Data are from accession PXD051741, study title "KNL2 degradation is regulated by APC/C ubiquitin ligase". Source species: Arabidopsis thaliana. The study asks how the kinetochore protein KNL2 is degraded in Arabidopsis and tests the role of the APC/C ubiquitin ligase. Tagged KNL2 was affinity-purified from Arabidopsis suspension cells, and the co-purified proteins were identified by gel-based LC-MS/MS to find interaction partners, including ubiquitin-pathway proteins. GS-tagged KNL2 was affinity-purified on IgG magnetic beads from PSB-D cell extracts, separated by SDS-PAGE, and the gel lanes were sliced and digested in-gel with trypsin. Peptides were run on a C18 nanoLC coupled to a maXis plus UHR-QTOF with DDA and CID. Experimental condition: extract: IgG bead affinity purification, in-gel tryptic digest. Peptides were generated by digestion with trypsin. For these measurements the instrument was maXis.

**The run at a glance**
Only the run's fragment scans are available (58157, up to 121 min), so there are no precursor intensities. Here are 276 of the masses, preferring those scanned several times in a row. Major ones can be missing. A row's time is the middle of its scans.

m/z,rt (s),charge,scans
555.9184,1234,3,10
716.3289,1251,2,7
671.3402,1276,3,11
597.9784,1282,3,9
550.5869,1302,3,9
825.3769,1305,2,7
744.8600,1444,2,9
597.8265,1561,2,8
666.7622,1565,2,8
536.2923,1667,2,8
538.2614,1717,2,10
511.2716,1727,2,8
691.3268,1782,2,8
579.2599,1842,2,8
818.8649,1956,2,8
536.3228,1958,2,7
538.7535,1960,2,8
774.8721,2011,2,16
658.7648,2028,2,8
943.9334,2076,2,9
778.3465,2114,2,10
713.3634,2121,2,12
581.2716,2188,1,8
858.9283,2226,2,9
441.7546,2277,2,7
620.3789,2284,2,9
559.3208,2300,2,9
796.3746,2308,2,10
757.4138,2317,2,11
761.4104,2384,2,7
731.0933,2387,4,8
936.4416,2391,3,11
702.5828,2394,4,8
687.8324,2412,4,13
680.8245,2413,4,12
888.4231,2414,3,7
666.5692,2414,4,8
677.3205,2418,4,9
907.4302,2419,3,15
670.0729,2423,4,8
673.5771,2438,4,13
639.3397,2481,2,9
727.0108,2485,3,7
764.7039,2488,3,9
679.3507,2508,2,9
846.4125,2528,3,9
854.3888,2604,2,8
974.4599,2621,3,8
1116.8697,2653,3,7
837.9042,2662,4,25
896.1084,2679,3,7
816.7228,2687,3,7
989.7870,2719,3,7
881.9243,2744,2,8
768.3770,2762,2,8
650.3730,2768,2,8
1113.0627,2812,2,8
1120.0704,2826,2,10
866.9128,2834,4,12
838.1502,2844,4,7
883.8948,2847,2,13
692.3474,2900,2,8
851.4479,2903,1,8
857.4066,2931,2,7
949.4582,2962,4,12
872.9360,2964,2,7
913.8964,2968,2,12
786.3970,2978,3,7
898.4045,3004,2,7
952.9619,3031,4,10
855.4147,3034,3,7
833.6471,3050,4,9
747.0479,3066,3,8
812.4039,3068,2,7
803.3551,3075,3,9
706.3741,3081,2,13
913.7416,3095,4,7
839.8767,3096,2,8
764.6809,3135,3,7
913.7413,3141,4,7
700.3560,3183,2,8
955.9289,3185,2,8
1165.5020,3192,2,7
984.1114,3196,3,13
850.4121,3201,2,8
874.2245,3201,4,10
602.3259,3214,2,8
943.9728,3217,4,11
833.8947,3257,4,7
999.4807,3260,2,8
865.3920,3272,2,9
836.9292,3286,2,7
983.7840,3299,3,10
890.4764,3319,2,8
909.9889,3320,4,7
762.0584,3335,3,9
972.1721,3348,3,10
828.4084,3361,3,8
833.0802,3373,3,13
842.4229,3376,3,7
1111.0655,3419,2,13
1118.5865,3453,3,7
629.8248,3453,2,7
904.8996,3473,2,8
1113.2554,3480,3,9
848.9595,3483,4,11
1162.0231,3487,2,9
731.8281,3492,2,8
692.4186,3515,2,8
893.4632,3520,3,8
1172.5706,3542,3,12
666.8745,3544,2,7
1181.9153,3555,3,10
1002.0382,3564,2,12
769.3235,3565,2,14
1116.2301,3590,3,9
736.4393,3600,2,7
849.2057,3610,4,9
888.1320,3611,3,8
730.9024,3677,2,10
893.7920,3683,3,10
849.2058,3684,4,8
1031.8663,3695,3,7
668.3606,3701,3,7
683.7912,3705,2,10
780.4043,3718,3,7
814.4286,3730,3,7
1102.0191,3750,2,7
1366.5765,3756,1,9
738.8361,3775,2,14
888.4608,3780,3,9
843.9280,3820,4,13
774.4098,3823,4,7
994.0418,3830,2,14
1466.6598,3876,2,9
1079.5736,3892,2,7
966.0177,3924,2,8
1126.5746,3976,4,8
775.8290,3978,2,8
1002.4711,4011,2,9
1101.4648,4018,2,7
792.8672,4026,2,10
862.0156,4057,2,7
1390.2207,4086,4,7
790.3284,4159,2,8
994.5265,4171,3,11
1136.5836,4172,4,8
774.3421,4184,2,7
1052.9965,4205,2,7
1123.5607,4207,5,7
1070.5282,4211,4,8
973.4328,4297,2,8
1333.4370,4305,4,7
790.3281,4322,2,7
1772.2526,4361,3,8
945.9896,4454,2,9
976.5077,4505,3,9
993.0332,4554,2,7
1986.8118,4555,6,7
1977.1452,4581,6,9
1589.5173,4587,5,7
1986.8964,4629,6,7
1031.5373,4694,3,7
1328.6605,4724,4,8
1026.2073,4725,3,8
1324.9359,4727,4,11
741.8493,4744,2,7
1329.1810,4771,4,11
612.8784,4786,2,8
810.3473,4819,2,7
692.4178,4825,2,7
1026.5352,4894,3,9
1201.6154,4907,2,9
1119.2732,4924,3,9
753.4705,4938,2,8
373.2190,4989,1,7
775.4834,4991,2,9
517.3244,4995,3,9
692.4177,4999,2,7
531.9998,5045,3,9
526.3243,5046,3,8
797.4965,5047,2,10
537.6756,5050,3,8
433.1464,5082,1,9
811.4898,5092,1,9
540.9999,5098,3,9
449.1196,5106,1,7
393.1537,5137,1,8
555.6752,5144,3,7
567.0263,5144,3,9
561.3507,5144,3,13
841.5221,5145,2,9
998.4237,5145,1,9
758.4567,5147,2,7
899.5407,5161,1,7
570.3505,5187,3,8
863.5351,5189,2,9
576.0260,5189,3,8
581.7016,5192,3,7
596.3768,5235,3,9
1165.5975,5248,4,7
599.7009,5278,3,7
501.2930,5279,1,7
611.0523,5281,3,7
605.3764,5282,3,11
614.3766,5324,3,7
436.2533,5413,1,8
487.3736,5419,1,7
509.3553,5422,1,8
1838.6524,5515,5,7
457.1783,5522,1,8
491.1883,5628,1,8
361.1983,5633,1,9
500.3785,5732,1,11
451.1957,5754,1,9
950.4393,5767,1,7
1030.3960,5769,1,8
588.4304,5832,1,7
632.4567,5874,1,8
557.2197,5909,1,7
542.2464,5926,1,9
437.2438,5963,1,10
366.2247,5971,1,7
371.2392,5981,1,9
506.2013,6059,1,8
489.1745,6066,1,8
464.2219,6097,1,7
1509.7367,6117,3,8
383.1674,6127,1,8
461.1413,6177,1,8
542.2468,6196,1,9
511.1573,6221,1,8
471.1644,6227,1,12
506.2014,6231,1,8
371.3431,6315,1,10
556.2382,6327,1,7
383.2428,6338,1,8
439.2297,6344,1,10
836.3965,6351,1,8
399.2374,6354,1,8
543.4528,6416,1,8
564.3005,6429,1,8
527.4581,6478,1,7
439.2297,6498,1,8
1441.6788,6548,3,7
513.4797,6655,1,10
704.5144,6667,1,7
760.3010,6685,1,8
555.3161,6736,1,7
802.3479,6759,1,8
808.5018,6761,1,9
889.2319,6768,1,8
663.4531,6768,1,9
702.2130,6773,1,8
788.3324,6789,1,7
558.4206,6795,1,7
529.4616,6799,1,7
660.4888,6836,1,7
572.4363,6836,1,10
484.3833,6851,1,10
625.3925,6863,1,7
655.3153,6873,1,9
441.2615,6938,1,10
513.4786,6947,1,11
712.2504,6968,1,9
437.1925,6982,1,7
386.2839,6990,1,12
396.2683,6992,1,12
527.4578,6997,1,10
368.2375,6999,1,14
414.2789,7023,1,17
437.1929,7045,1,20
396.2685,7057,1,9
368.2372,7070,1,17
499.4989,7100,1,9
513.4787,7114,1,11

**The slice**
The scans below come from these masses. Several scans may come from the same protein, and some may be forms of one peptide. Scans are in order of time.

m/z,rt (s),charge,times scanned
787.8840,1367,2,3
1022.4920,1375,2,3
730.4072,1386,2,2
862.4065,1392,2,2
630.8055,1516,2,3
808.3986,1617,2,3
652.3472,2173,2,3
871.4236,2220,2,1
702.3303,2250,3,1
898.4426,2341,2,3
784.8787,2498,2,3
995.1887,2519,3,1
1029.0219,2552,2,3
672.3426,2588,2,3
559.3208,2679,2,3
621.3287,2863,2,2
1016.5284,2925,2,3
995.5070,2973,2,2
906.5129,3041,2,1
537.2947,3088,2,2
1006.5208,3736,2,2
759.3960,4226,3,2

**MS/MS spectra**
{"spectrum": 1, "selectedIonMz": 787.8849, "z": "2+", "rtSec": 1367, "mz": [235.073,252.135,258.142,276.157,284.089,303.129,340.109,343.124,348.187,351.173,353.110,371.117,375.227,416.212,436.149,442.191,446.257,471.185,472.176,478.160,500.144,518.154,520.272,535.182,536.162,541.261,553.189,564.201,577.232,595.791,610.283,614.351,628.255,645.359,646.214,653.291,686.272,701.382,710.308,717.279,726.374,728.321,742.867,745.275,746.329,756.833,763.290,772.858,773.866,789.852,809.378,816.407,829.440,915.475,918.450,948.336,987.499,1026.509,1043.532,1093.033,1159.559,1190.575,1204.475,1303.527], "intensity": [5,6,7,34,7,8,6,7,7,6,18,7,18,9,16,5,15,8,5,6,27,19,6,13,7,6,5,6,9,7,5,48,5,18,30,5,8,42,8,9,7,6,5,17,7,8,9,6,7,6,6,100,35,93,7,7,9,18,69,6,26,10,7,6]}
Fragment assignments: 348.187 -> y3, 645.359 -> y6, 829.440 -> y8, 987.499 -> y10, 1159.559 -> y12, 416.212 -> b4, 746.329 -> b8, 1026.509 -> y11-H2O, 728.321 -> b8-H2O
Ranking:
1) ISSQN(deam)GASPSPSLNSK (75%)
2) none of these (25%)
Source protein: SMAD/FHA domain-containing protein (At2g45460, F4IG63), if the peptide is right

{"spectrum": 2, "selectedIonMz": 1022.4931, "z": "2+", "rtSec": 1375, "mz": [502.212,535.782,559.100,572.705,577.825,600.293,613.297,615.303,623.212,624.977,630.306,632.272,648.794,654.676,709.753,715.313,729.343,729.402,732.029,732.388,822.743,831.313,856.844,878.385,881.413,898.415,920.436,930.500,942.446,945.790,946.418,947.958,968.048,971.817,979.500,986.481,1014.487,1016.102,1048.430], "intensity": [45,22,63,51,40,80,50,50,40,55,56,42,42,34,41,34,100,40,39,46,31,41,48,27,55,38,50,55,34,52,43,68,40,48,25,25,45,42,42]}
Fragment assignments: nothing assigned
Ranking: no confident match

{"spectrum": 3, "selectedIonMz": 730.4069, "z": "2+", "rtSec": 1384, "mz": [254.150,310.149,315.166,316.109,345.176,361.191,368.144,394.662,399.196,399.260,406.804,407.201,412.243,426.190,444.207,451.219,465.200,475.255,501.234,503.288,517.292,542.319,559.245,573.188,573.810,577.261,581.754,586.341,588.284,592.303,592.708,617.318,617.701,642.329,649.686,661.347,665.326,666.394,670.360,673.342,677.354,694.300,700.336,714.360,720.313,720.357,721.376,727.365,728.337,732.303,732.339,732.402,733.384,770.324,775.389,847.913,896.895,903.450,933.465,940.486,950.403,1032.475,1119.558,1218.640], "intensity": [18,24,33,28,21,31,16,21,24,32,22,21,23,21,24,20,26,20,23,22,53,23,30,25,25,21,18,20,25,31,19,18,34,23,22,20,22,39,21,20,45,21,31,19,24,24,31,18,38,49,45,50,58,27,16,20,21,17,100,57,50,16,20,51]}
Fragment assignments: 503.288 -> y4, 661.347 -> y6, 775.389 -> y7, 933.465 -> y9, 1119.558 -> y11, 1218.640 -> y12, 592.303 -> b12-NH3²⁺
Ranking:
1) KIVSVASNASQDIK (90%)
Source protein: SMAD/FHA domain-containing protein (At2g45460, F4IG63)

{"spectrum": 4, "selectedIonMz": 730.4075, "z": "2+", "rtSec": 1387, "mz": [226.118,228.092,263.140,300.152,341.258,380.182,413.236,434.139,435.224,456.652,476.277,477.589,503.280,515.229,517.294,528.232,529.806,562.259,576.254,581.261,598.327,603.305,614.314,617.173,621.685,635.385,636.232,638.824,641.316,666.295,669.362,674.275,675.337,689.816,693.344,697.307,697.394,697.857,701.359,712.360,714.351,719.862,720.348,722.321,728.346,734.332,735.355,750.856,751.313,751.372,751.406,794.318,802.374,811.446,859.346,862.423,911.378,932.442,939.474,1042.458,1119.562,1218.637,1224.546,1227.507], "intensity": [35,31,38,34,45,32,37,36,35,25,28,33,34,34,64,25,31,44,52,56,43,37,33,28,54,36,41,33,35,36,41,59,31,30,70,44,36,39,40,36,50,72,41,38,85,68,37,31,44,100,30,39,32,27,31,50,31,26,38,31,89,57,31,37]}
The same precursor as scan 3 and at about the same time. Recurring here: scan 3's y4, y11 and y12.
Fragment assignments: 503.280 -> y4, 862.423 -> y8, 1119.562 -> y11, 1218.637 -> y12, 341.258 -> b3
Ranking:
1) KIVSVASNASQDIK (90%)
Source protein: SMAD/FHA domain-containing protein (At2g45460, F4IG63)

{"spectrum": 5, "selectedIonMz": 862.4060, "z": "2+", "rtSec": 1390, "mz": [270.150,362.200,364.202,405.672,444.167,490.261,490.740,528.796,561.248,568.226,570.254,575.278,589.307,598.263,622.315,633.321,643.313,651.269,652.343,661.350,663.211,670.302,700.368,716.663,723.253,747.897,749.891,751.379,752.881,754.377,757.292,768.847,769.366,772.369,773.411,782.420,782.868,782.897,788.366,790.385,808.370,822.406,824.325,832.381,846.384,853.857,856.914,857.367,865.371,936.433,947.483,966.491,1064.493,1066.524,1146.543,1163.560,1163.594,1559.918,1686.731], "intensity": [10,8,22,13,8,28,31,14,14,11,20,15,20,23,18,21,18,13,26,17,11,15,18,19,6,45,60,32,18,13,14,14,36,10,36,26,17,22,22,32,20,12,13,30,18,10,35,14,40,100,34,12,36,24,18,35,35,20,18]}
Fragment assignments: 936.433 -> y9, 1064.493 -> y10, 1163.560 -> y11, 561.248 -> b6, 633.321 -> y6-NH3, 1146.543 -> y11-NH3, 444.167 -> b5-H2O
Ranking:
1) TSTGDVVQNGN(deam)STVSTR (45%)
2) TSTGDVVQN(deam)GNSTVSTR (30%)
3) none of these (25%)
Same sequence; the site is what is uncertain.
Source protein: MMS19 nucleotide excision repair protein homolog (MMS19, Q0WVF8), if the peptide is right

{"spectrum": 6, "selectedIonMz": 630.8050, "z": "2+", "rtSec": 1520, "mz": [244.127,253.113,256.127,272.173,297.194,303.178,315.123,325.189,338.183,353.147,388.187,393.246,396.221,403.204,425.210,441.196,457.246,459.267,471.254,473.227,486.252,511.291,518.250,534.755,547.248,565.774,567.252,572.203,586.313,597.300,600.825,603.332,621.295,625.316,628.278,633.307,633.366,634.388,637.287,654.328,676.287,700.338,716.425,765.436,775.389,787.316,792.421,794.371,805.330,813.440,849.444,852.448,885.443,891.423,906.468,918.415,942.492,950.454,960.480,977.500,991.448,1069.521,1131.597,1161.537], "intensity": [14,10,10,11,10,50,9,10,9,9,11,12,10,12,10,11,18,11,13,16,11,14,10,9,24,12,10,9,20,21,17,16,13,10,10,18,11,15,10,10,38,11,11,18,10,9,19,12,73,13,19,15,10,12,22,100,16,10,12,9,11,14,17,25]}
Fragment assignments: 303.178 -> y2, 547.248 -> y4, 676.287 -> y5, 805.330 -> y6, 918.415 -> y7, 1161.537 -> y10, 244.127 -> b3, 787.316 -> y6-H2O, 325.189 -> b4-H2O
Ranking:
1) VGSVLEEEDQR (99%)
Source protein: Zinc protease PQQL-like (At5g56730, Q9FJT9)

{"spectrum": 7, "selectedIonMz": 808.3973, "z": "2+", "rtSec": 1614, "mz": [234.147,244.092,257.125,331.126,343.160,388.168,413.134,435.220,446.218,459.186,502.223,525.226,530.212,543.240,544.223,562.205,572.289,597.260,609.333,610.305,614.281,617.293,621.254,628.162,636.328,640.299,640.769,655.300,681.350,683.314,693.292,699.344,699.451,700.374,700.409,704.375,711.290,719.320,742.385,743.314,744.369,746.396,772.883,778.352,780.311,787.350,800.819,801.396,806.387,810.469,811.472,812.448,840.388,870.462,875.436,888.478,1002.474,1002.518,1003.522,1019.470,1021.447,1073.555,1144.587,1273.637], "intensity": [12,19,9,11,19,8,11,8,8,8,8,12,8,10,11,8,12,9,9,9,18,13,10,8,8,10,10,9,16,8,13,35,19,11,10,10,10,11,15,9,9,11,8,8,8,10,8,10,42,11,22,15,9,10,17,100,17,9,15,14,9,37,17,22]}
Fragment assignments: 234.147 -> y2, 888.478 -> y9, 1002.518 -> y10, 1073.555 -> y11, 1144.587 -> y12, 1273.637 -> y13, 244.092 -> b2, 343.160 -> b3, 543.240 -> b5, 614.281 -> b6, 870.462 -> y9-H2O, 525.226 -> b5-H2O, 711.290 -> b7-NH3, 257.125 -> int. AAN
Ranking:
1) DQVEAANPGTNVSVSK (90%)
Source protein: AT5g35440/MOK9_2 (NOT10, Q93ZI7)

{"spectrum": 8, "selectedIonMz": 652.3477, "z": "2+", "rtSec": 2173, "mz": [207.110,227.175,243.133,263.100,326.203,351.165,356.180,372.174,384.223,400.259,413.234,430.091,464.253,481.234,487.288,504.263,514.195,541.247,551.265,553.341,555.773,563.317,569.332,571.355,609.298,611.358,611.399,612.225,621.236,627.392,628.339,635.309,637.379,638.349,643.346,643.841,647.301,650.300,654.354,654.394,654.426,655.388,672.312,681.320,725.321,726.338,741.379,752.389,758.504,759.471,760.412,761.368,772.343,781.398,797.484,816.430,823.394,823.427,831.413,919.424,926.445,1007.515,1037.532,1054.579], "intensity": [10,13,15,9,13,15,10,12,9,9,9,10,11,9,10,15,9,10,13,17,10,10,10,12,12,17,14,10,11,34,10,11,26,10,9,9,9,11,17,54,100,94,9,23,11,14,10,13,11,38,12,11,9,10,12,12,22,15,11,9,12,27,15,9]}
Fragment assignments: 351.165 -> y3, 464.253 -> y4, 563.317 -> y5, 243.133 -> b2, 372.174 -> b3, 741.379 -> b7, 797.484 -> y8-CH4SO, 823.427 -> b8-NH3, 643.346 -> p-H2O²⁺, 643.841 -> p-NH3²⁺
Ranking:
1) LEEANALVIGM(ox)K (90%)
Source protein: Protein CROWDED NUCLEI 3 (CRWN3, Q9CA42)

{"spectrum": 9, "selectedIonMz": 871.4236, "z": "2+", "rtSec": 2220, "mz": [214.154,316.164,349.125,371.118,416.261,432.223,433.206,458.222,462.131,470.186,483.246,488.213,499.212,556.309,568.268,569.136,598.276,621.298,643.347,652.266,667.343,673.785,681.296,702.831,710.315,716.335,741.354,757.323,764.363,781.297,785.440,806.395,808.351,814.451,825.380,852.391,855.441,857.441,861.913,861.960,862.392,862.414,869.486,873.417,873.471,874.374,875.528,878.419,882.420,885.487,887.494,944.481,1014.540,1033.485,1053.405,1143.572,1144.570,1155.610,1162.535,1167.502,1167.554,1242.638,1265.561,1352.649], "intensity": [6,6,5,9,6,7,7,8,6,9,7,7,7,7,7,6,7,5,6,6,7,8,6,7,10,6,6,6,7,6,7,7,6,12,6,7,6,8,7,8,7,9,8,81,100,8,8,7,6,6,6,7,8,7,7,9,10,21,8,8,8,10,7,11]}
Fragment assignments: 416.261 -> y4, 814.451 -> y9, 885.487 -> y10, 1143.572 -> y12, 1242.638 -> y13, 710.315 -> b6-H2O, 862.414 -> p-H2O²⁺, 1144.570 -> y12 M+1
Ranking:
1) NQQEVEEAANAAAVAAR (90%)
Source protein: ATP-dependent helicase BRM (BRM, Q6EVK6)

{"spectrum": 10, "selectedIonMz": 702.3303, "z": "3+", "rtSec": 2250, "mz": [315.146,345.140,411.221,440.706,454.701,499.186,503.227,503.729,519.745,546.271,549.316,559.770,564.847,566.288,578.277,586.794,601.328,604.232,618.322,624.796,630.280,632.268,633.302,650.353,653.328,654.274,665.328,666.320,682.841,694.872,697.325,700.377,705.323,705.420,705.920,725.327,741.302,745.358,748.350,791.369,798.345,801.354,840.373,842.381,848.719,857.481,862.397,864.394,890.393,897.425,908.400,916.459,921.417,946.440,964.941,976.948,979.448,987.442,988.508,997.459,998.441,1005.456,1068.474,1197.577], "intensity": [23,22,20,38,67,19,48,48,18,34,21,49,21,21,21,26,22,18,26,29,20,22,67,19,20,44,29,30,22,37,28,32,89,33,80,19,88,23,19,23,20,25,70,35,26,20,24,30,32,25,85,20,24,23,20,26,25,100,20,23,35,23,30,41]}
Fragment assignments: 654.274 -> y6, 741.302 -> y7, 840.373 -> y8, 987.442 -> y9, 1197.577 -> y11, 578.277 -> b5, 908.400 -> b8, 454.701 -> b8²⁺, 1005.456 -> b9, 503.227 -> b9²⁺, 559.770 -> b10²⁺, 633.302 -> b11²⁺, 682.841 -> b12²⁺, 897.425 -> y16-H2O²⁺, 890.393 -> b8-H2O, 624.796 -> b11-NH3²⁺, 503.729 -> b9²⁺ M+1
Ranking:
1) GVHFHN(deam)SQPLFVSGGDDYK (70%)
2) GVHFHNSQ(deam)PLFVSGGDDYK (15%)
3) none of these (15%)
Same sequence; the site is what is uncertain.
Source protein: Coatomer subunit alpha-1 (At1g62020, Q94A40) (or a close relative)

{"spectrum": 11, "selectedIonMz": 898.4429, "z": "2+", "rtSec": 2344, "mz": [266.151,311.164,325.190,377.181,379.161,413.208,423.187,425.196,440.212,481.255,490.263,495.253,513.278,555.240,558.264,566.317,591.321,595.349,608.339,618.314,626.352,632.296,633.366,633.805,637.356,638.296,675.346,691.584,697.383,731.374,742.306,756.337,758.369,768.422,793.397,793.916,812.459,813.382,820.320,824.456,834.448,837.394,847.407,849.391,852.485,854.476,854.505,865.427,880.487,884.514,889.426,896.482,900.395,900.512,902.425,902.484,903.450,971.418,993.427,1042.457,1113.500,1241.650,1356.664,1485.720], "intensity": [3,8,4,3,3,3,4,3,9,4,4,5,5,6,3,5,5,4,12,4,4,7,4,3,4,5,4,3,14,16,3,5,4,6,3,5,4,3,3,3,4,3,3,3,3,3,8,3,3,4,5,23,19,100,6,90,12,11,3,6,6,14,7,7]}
Fragment assignments: 618.314 -> y6, 675.346 -> y7, 903.450 -> y9, 1241.650 -> y12, 1356.664 -> y13, 1485.720 -> y14, 440.212 -> b4, 555.240 -> b5, 423.187 -> b4-NH3, 889.426 -> p-H2O²⁺
Ranking:
1) NPVEDPQLEVGGSGEIR (90%)
Source protein: Protein CROWDED NUCLEI 3 (CRWN3, Q9CA42)

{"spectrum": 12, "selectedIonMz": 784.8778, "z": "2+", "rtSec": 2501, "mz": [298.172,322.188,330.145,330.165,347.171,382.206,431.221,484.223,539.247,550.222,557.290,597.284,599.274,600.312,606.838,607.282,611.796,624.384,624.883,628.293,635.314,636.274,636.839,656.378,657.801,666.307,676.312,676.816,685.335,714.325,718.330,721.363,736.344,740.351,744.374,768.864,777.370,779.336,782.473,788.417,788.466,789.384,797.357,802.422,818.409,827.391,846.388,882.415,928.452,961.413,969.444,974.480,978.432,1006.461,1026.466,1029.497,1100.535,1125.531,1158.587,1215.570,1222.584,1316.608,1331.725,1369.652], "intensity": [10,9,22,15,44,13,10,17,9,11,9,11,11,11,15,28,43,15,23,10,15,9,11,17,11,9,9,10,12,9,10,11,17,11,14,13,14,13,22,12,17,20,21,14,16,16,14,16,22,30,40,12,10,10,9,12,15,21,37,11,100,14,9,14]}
Fragment assignments: 607.282 -> y5, 882.415 -> y7, 969.444 -> y8, 1125.531 -> y10, 1222.584 -> y11, 611.796 -> y11²⁺, 1369.652 -> y12, 685.335 -> y12²⁺, 347.171 -> b3, 600.312 -> b6, 818.409 -> y7-CH4SO, 1158.587 -> y11-CH4SO, 676.816 -> y12-NH3²⁺, 330.145 -> b3-NH3
Ranking:
1) QAFPGVSFQTSM(ox)PR (90%)
Source protein: Ubiquitin-like domain-containing protein (Q9FH07)

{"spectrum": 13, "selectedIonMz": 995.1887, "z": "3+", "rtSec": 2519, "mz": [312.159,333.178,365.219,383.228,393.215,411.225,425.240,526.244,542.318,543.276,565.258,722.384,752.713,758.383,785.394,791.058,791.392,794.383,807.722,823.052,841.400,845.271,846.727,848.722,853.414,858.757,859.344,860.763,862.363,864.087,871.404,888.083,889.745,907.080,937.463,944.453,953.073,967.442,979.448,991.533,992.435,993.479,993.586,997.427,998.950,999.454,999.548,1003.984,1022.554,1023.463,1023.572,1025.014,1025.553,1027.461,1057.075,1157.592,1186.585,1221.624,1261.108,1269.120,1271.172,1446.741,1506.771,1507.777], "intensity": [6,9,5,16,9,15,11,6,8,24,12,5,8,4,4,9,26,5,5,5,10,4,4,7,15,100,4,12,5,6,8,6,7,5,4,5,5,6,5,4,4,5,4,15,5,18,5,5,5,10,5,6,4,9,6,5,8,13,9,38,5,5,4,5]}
Fragment assignments: 1157.592 -> y23²⁺, 1221.624 -> y24²⁺, 1271.172 -> y25²⁺, 542.318 -> b5, 785.394 -> b7, 312.159 -> b3-H2O, 425.240 -> b4-H2O
Ranking:
1) EVTIVQDSAGQIGESQTKPTSPGVLVTNK (60%)
2) none of these (40%)
Source protein: SMAD/FHA domain-containing protein (At2g45460, F4IG63), if the peptide is right

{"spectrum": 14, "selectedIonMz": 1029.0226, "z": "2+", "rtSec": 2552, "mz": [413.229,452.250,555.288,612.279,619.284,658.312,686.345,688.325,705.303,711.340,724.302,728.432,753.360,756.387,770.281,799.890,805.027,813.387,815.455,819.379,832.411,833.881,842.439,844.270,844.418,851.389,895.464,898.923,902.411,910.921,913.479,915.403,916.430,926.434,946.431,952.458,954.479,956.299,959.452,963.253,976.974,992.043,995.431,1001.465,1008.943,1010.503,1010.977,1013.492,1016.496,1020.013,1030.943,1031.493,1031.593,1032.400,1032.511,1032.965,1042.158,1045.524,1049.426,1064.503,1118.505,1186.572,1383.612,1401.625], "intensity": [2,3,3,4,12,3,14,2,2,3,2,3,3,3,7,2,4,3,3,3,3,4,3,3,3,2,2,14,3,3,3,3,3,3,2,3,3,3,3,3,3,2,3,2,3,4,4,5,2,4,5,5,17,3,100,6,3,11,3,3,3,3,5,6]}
Fragment assignments: 555.288 -> y4, 686.345 -> b6, 1020.013 -> p-H2O²⁺
Ranking:
1) (pyro)-QFKAEVSVLSLADMFFNK (60%)
2) none of these (40%)
Source protein: hypothetical protein (AT9943_LOCUS7977, A0A7G2ECM5), if the peptide is right

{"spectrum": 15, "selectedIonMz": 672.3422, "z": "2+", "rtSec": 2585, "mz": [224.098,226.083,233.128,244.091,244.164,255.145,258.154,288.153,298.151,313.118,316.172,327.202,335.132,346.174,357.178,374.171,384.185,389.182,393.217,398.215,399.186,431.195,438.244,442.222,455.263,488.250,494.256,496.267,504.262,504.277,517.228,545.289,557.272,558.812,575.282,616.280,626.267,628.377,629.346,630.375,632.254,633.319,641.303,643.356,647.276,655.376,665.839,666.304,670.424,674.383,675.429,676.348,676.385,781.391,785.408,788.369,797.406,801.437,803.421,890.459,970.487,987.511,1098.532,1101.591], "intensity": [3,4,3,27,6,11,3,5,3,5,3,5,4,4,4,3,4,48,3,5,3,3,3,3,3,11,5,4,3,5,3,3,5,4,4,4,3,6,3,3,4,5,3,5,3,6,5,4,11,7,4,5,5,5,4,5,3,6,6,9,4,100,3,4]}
Fragment assignments: 504.277 -> y4, 633.319 -> y5, 803.421 -> y7, 890.459 -> y8, 987.511 -> y9, 494.256 -> y9²⁺, 244.091 -> b2, 357.178 -> b3, 785.408 -> y7-H2O, 393.217 -> y7-H2O²⁺, 970.487 -> y9-NH3, 226.083 -> b2-H2O
Ranking:
1) DQIPSGIESLER (99%)
Source protein: Ubiquitin-like domain-containing protein (Q9FH07)

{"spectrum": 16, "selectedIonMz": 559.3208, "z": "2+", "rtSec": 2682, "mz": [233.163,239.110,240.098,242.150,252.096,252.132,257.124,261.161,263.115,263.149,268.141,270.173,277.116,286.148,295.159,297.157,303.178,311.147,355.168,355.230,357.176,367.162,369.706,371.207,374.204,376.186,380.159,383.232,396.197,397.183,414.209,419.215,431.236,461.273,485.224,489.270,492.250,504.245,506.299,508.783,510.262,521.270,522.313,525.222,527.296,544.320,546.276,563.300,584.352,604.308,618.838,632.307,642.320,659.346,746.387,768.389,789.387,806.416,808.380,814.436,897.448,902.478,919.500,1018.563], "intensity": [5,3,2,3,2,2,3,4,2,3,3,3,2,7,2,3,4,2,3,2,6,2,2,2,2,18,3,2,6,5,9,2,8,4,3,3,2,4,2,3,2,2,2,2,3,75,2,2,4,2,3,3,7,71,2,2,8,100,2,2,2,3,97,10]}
Fragment assignments: 303.178 -> y2, 431.236 -> y3, 544.320 -> y4, 659.346 -> y5, 806.416 -> y6, 919.500 -> y7, 1018.563 -> y8, 286.148 -> y2-NH3, 414.209 -> y3-NH3, 527.296 -> y4-NH3, 642.320 -> y5-NH3, 789.387 -> y6-NH3, 902.478 -> y7-NH3, 233.163 -> int. IF-CO, 242.150 -> int. LQ, 257.124 -> int. QQ, 261.161 -> int. IF, 357.176 -> int. DLQ, 376.186 -> int. IFD, 489.270 -> int. IFDL, 504.245 -> int. FDLQ
Ranking:
1) VVIFDLQQR (99%)
Source protein: Coatomer subunit alpha-1 (At1g62020, Q94A40) (or a close relative)

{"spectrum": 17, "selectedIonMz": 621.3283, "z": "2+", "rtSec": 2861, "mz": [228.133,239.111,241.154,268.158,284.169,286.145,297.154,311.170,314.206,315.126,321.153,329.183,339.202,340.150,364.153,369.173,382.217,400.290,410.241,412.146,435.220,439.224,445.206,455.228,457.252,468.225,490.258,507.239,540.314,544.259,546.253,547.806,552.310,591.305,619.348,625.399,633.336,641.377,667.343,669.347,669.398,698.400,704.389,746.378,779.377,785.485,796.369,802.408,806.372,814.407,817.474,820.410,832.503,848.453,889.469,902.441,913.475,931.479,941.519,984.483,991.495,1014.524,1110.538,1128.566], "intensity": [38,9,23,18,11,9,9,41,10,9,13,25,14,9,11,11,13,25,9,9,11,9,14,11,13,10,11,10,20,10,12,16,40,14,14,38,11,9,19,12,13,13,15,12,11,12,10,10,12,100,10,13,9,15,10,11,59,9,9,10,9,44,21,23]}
Fragment assignments: 552.310 -> y4, 667.343 -> y5, 814.407 -> y6, 913.475 -> y7, 457.252 -> y7²⁺, 1014.524 -> y8, 1128.566 -> y9, 228.133 -> b2, 329.183 -> b3, 321.153 -> y2-NH3, 1110.538 -> y9-H2O, 311.170 -> b3-H2O, 410.241 -> b4-H2O, 364.153 -> int. FDT
Ranking:
1) INTVFDTIYR (99%)
Source protein: MMS19 nucleotide excision repair protein homolog (MMS19, Q0WVF8)

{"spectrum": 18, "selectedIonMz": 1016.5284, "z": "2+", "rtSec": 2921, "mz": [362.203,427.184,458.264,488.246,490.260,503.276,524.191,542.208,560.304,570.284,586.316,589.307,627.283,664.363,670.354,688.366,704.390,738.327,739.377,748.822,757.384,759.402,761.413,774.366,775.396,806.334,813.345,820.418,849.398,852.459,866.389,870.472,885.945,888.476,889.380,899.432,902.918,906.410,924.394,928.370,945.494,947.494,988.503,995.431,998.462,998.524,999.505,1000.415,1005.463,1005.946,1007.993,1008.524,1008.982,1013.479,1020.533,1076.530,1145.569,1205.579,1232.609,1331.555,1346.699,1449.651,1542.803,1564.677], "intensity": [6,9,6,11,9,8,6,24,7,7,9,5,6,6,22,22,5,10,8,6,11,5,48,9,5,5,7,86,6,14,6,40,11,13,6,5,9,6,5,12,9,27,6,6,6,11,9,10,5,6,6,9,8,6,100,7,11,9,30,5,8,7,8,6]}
Fragment assignments: 362.203 -> y3, 490.260 -> y4, 945.494 -> y8, 1145.569 -> y10, 1232.609 -> y11, 458.264 -> b5, 586.316 -> b6, 1542.803 -> b15, 870.472 -> b9-NH3, 998.524 -> b10-H2O, 999.505 -> b10-NH3
Ranking:
1) VSASLQTLSEANEVIQSQK (90%)
Source protein: SMAD/FHA domain-containing protein (At2g45460, F4IG63)

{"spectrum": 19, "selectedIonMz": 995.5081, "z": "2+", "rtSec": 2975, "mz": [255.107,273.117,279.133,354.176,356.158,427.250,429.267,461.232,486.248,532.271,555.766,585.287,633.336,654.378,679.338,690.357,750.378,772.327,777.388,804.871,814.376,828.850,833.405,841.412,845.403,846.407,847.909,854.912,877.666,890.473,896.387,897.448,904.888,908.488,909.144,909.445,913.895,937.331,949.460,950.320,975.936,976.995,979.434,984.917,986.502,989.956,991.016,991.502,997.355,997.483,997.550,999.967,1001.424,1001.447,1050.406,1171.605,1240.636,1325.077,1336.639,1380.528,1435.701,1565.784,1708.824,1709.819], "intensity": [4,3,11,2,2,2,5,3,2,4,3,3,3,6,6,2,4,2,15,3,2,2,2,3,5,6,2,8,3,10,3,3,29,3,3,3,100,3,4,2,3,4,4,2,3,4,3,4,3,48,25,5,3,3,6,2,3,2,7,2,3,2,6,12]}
Fragment assignments: 461.232 -> y4, 532.271 -> y5, 679.338 -> y6, 750.378 -> y7, 991.502 -> y9, 1336.639 -> y12, 1435.701 -> y13, 427.250 -> b4, 654.378 -> b6, 1240.636 -> b11, 986.502 -> p-H2O²⁺
Ranking:
1) LLEAQVSEEQLAFADAQK (90%)
Source protein: SMAD/FHA domain-containing protein (At2g45460, F4IG63)

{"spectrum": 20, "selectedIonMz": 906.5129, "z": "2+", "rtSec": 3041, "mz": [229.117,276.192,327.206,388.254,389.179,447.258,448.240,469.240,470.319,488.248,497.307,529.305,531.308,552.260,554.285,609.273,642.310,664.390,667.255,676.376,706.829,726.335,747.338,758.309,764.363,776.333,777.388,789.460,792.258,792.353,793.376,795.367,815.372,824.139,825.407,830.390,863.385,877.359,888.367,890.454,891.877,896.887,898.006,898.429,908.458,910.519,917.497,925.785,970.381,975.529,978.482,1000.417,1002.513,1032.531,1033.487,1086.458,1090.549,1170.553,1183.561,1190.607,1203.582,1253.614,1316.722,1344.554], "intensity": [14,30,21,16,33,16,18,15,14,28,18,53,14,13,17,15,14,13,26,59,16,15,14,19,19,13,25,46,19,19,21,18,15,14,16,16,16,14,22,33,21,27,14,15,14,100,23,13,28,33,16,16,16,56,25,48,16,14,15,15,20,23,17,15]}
Fragment assignments: 388.254 -> y3, 917.497 -> y8, 1032.531 -> y9, 327.206 -> b3, 497.307 -> b5, 898.006 -> p-NH3²⁺
Ranking:
1) QVVGIALVDSQNSIIQK (85%)
2) none of these (15%)
Source protein: MMS19 nucleotide excision repair protein homolog (MMS19, Q0WVF8)

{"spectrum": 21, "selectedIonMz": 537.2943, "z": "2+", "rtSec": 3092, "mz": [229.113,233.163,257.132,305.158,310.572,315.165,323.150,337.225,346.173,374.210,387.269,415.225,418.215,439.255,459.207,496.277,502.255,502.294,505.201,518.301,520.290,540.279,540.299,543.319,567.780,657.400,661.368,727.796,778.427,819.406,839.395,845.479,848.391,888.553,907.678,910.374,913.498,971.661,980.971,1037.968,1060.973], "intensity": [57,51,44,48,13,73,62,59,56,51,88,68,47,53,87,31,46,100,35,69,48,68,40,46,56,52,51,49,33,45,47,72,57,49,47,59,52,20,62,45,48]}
Fragment assignments: 387.269 -> y3, 502.294 -> y4, 845.479 -> y7, 459.207 -> b4
Ranking:
1) DITELDVLR (95%)
Source protein: Protein CROWDED NUCLEI 3 (CRWN3, Q9CA42)

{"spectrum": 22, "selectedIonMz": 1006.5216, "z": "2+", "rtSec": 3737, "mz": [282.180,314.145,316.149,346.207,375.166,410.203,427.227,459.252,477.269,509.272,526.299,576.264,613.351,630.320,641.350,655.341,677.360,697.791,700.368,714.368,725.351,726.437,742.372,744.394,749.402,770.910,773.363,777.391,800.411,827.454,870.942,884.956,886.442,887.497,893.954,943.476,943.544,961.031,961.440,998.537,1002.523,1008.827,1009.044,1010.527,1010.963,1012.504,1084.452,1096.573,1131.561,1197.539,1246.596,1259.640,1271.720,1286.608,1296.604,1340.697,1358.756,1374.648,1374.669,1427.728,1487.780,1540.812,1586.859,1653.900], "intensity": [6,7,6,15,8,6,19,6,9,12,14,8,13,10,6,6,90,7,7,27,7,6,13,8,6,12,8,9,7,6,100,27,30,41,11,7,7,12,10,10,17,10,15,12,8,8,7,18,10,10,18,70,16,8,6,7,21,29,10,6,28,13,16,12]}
Fragment assignments: 1286.608 -> y12, 316.149 -> b3, 613.351 -> b6, 726.437 -> b7
Ranking:
1) SVEIIALPVDLASEDPSEK (60%)
2) none of these (40%)
Source protein: Trans-Golgi network-localized SYP41-interacting protein 1 (TNO1, F4I9A2), if the peptide is right

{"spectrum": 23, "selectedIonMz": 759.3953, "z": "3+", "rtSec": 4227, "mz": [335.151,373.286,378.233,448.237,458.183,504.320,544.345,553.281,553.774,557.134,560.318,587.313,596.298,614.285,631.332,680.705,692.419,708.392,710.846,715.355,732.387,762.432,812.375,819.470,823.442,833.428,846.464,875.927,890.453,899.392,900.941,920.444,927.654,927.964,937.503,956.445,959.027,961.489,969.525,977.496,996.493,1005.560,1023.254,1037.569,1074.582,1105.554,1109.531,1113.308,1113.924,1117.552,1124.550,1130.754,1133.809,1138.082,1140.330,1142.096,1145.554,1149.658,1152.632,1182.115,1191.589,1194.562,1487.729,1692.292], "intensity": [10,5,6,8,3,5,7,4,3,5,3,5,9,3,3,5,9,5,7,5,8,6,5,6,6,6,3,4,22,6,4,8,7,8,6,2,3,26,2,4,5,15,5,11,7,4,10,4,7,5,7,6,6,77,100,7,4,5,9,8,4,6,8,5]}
Fragment assignments: 335.151 -> y2, 448.237 -> y3, 732.387 -> y6, 833.428 -> y7, 890.453 -> y8, 961.489 -> y9, 1124.550 -> y10, 1005.560 -> b10, 1152.632 -> b11, 715.355 -> y6-NH3, 553.774 -> y10-H2O²⁺, 875.927 -> y16-H2O²⁺
Ranking:
1) SPLPIPTDAIFYAGTGNLLC(cam)R (90%)
Source protein: Coatomer subunit alpha-1 (At1g62020, Q94A40)

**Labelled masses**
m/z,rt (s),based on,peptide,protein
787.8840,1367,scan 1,ISSQN(deam)GASPSPSLNSK (uncertain),"SMAD/FHA domain-containing protein (F4IG63), if the peptide is right"
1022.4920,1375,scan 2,unlabelled,-
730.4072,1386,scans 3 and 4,KIVSVASNASQDIK,SMAD/FHA domain-containing protein (F4IG63)
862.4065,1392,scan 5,TSTGDVVQNGN(deam)STVSTR (only a guess),"MMS19, if the peptide is right"
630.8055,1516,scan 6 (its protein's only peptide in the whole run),VGSVLEEEDQR,At5g56730 (rests on one peptide)
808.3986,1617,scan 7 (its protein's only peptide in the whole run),DQVEAANPGTNVSVSK,NOT10 (rests on one peptide)
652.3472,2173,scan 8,LEEANALVIGM(ox)K,CRWN3
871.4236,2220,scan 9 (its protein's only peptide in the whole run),NQQEVEEAANAAAVAAR,BRM (rests on one peptide)
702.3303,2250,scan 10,GVHFHN(deam)SQPLFVSGGDDYK (site uncertain),At1g62020 (or a close relative)
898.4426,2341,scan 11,NPVEDPQLEVGGSGEIR,CRWN3
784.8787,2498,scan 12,QAFPGVSFQTSM(ox)PR,Ubiquitin-like domain-containing protein (Q9FH07)
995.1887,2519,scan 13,EVTIVQDSAGQIGESQTKPTSPGVLVTNK (uncertain),"SMAD/FHA domain-containing protein (F4IG63), if the peptide is right"
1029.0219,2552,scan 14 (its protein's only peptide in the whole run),(pyro)-QFKAEVSVLSLADMFFNK (uncertain),"hypothetical protein (A0A7G2ECM5), if the peptide is right (rests on one peptide)"
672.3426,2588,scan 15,DQIPSGIESLER,Ubiquitin-like domain-containing protein (Q9FH07)
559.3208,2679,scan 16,VVIFDLQQR,At1g62020 (or a close relative)
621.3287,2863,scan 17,INTVFDTIYR,MMS19
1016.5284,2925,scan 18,VSASLQTLSEANEVIQSQK,SMAD/FHA domain-containing protein (F4IG63)
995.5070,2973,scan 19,LLEAQVSEEQLAFADAQK,SMAD/FHA domain-containing protein (F4IG63)
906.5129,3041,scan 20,QVVGIALVDSQNSIIQK,MMS19
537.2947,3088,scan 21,DITELDVLR,CRWN3
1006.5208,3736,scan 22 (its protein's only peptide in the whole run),SVEIIALPVDLASEDPSEK (uncertain),"TNO1, if the peptide is right (rests on one peptide)"
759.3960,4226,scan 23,SPLPIPTDAIFYAGTGNLLC(cam)R,At1g62020

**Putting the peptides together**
- Scans 3, 4, 18 and 19: 3 peptides of SMAD/FHA domain-containing protein (At2g45460, F4IG63). These scans cover residues 12-25, 334-352 and 450-467 of its 916 residues. Scans 1 and 13 may belong here too.
- Scans 8, 11 and 21: 3 peptides of Protein CROWDED NUCLEI 3 (CRWN3, Q9CA42). These scans cover residues 166-177, 688-696 and 1025-1041 of its 1085 residues.
- Scans 10, 16 and 23: 3 peptides of Coatomer subunit alpha-1 (At1g62020, Q94A40). These scans cover residues 56-74, 449-469 and 474-482 of its 1216 residues. 2 of the peptides could also come from a close relative.
- Scans 12 and 15: 2 peptides of Ubiquitin-like domain-containing protein (Q9FH07). These scans cover residues 239-252 and 541-552 of its 902 residues.
- Scans 17 and 20: 2 peptides of MMS19 nucleotide excision repair protein homolog (MMS19, Q0WVF8). These scans cover residues 367-376 and 714-730 of its 1134 residues. Scan 5 may belong here too.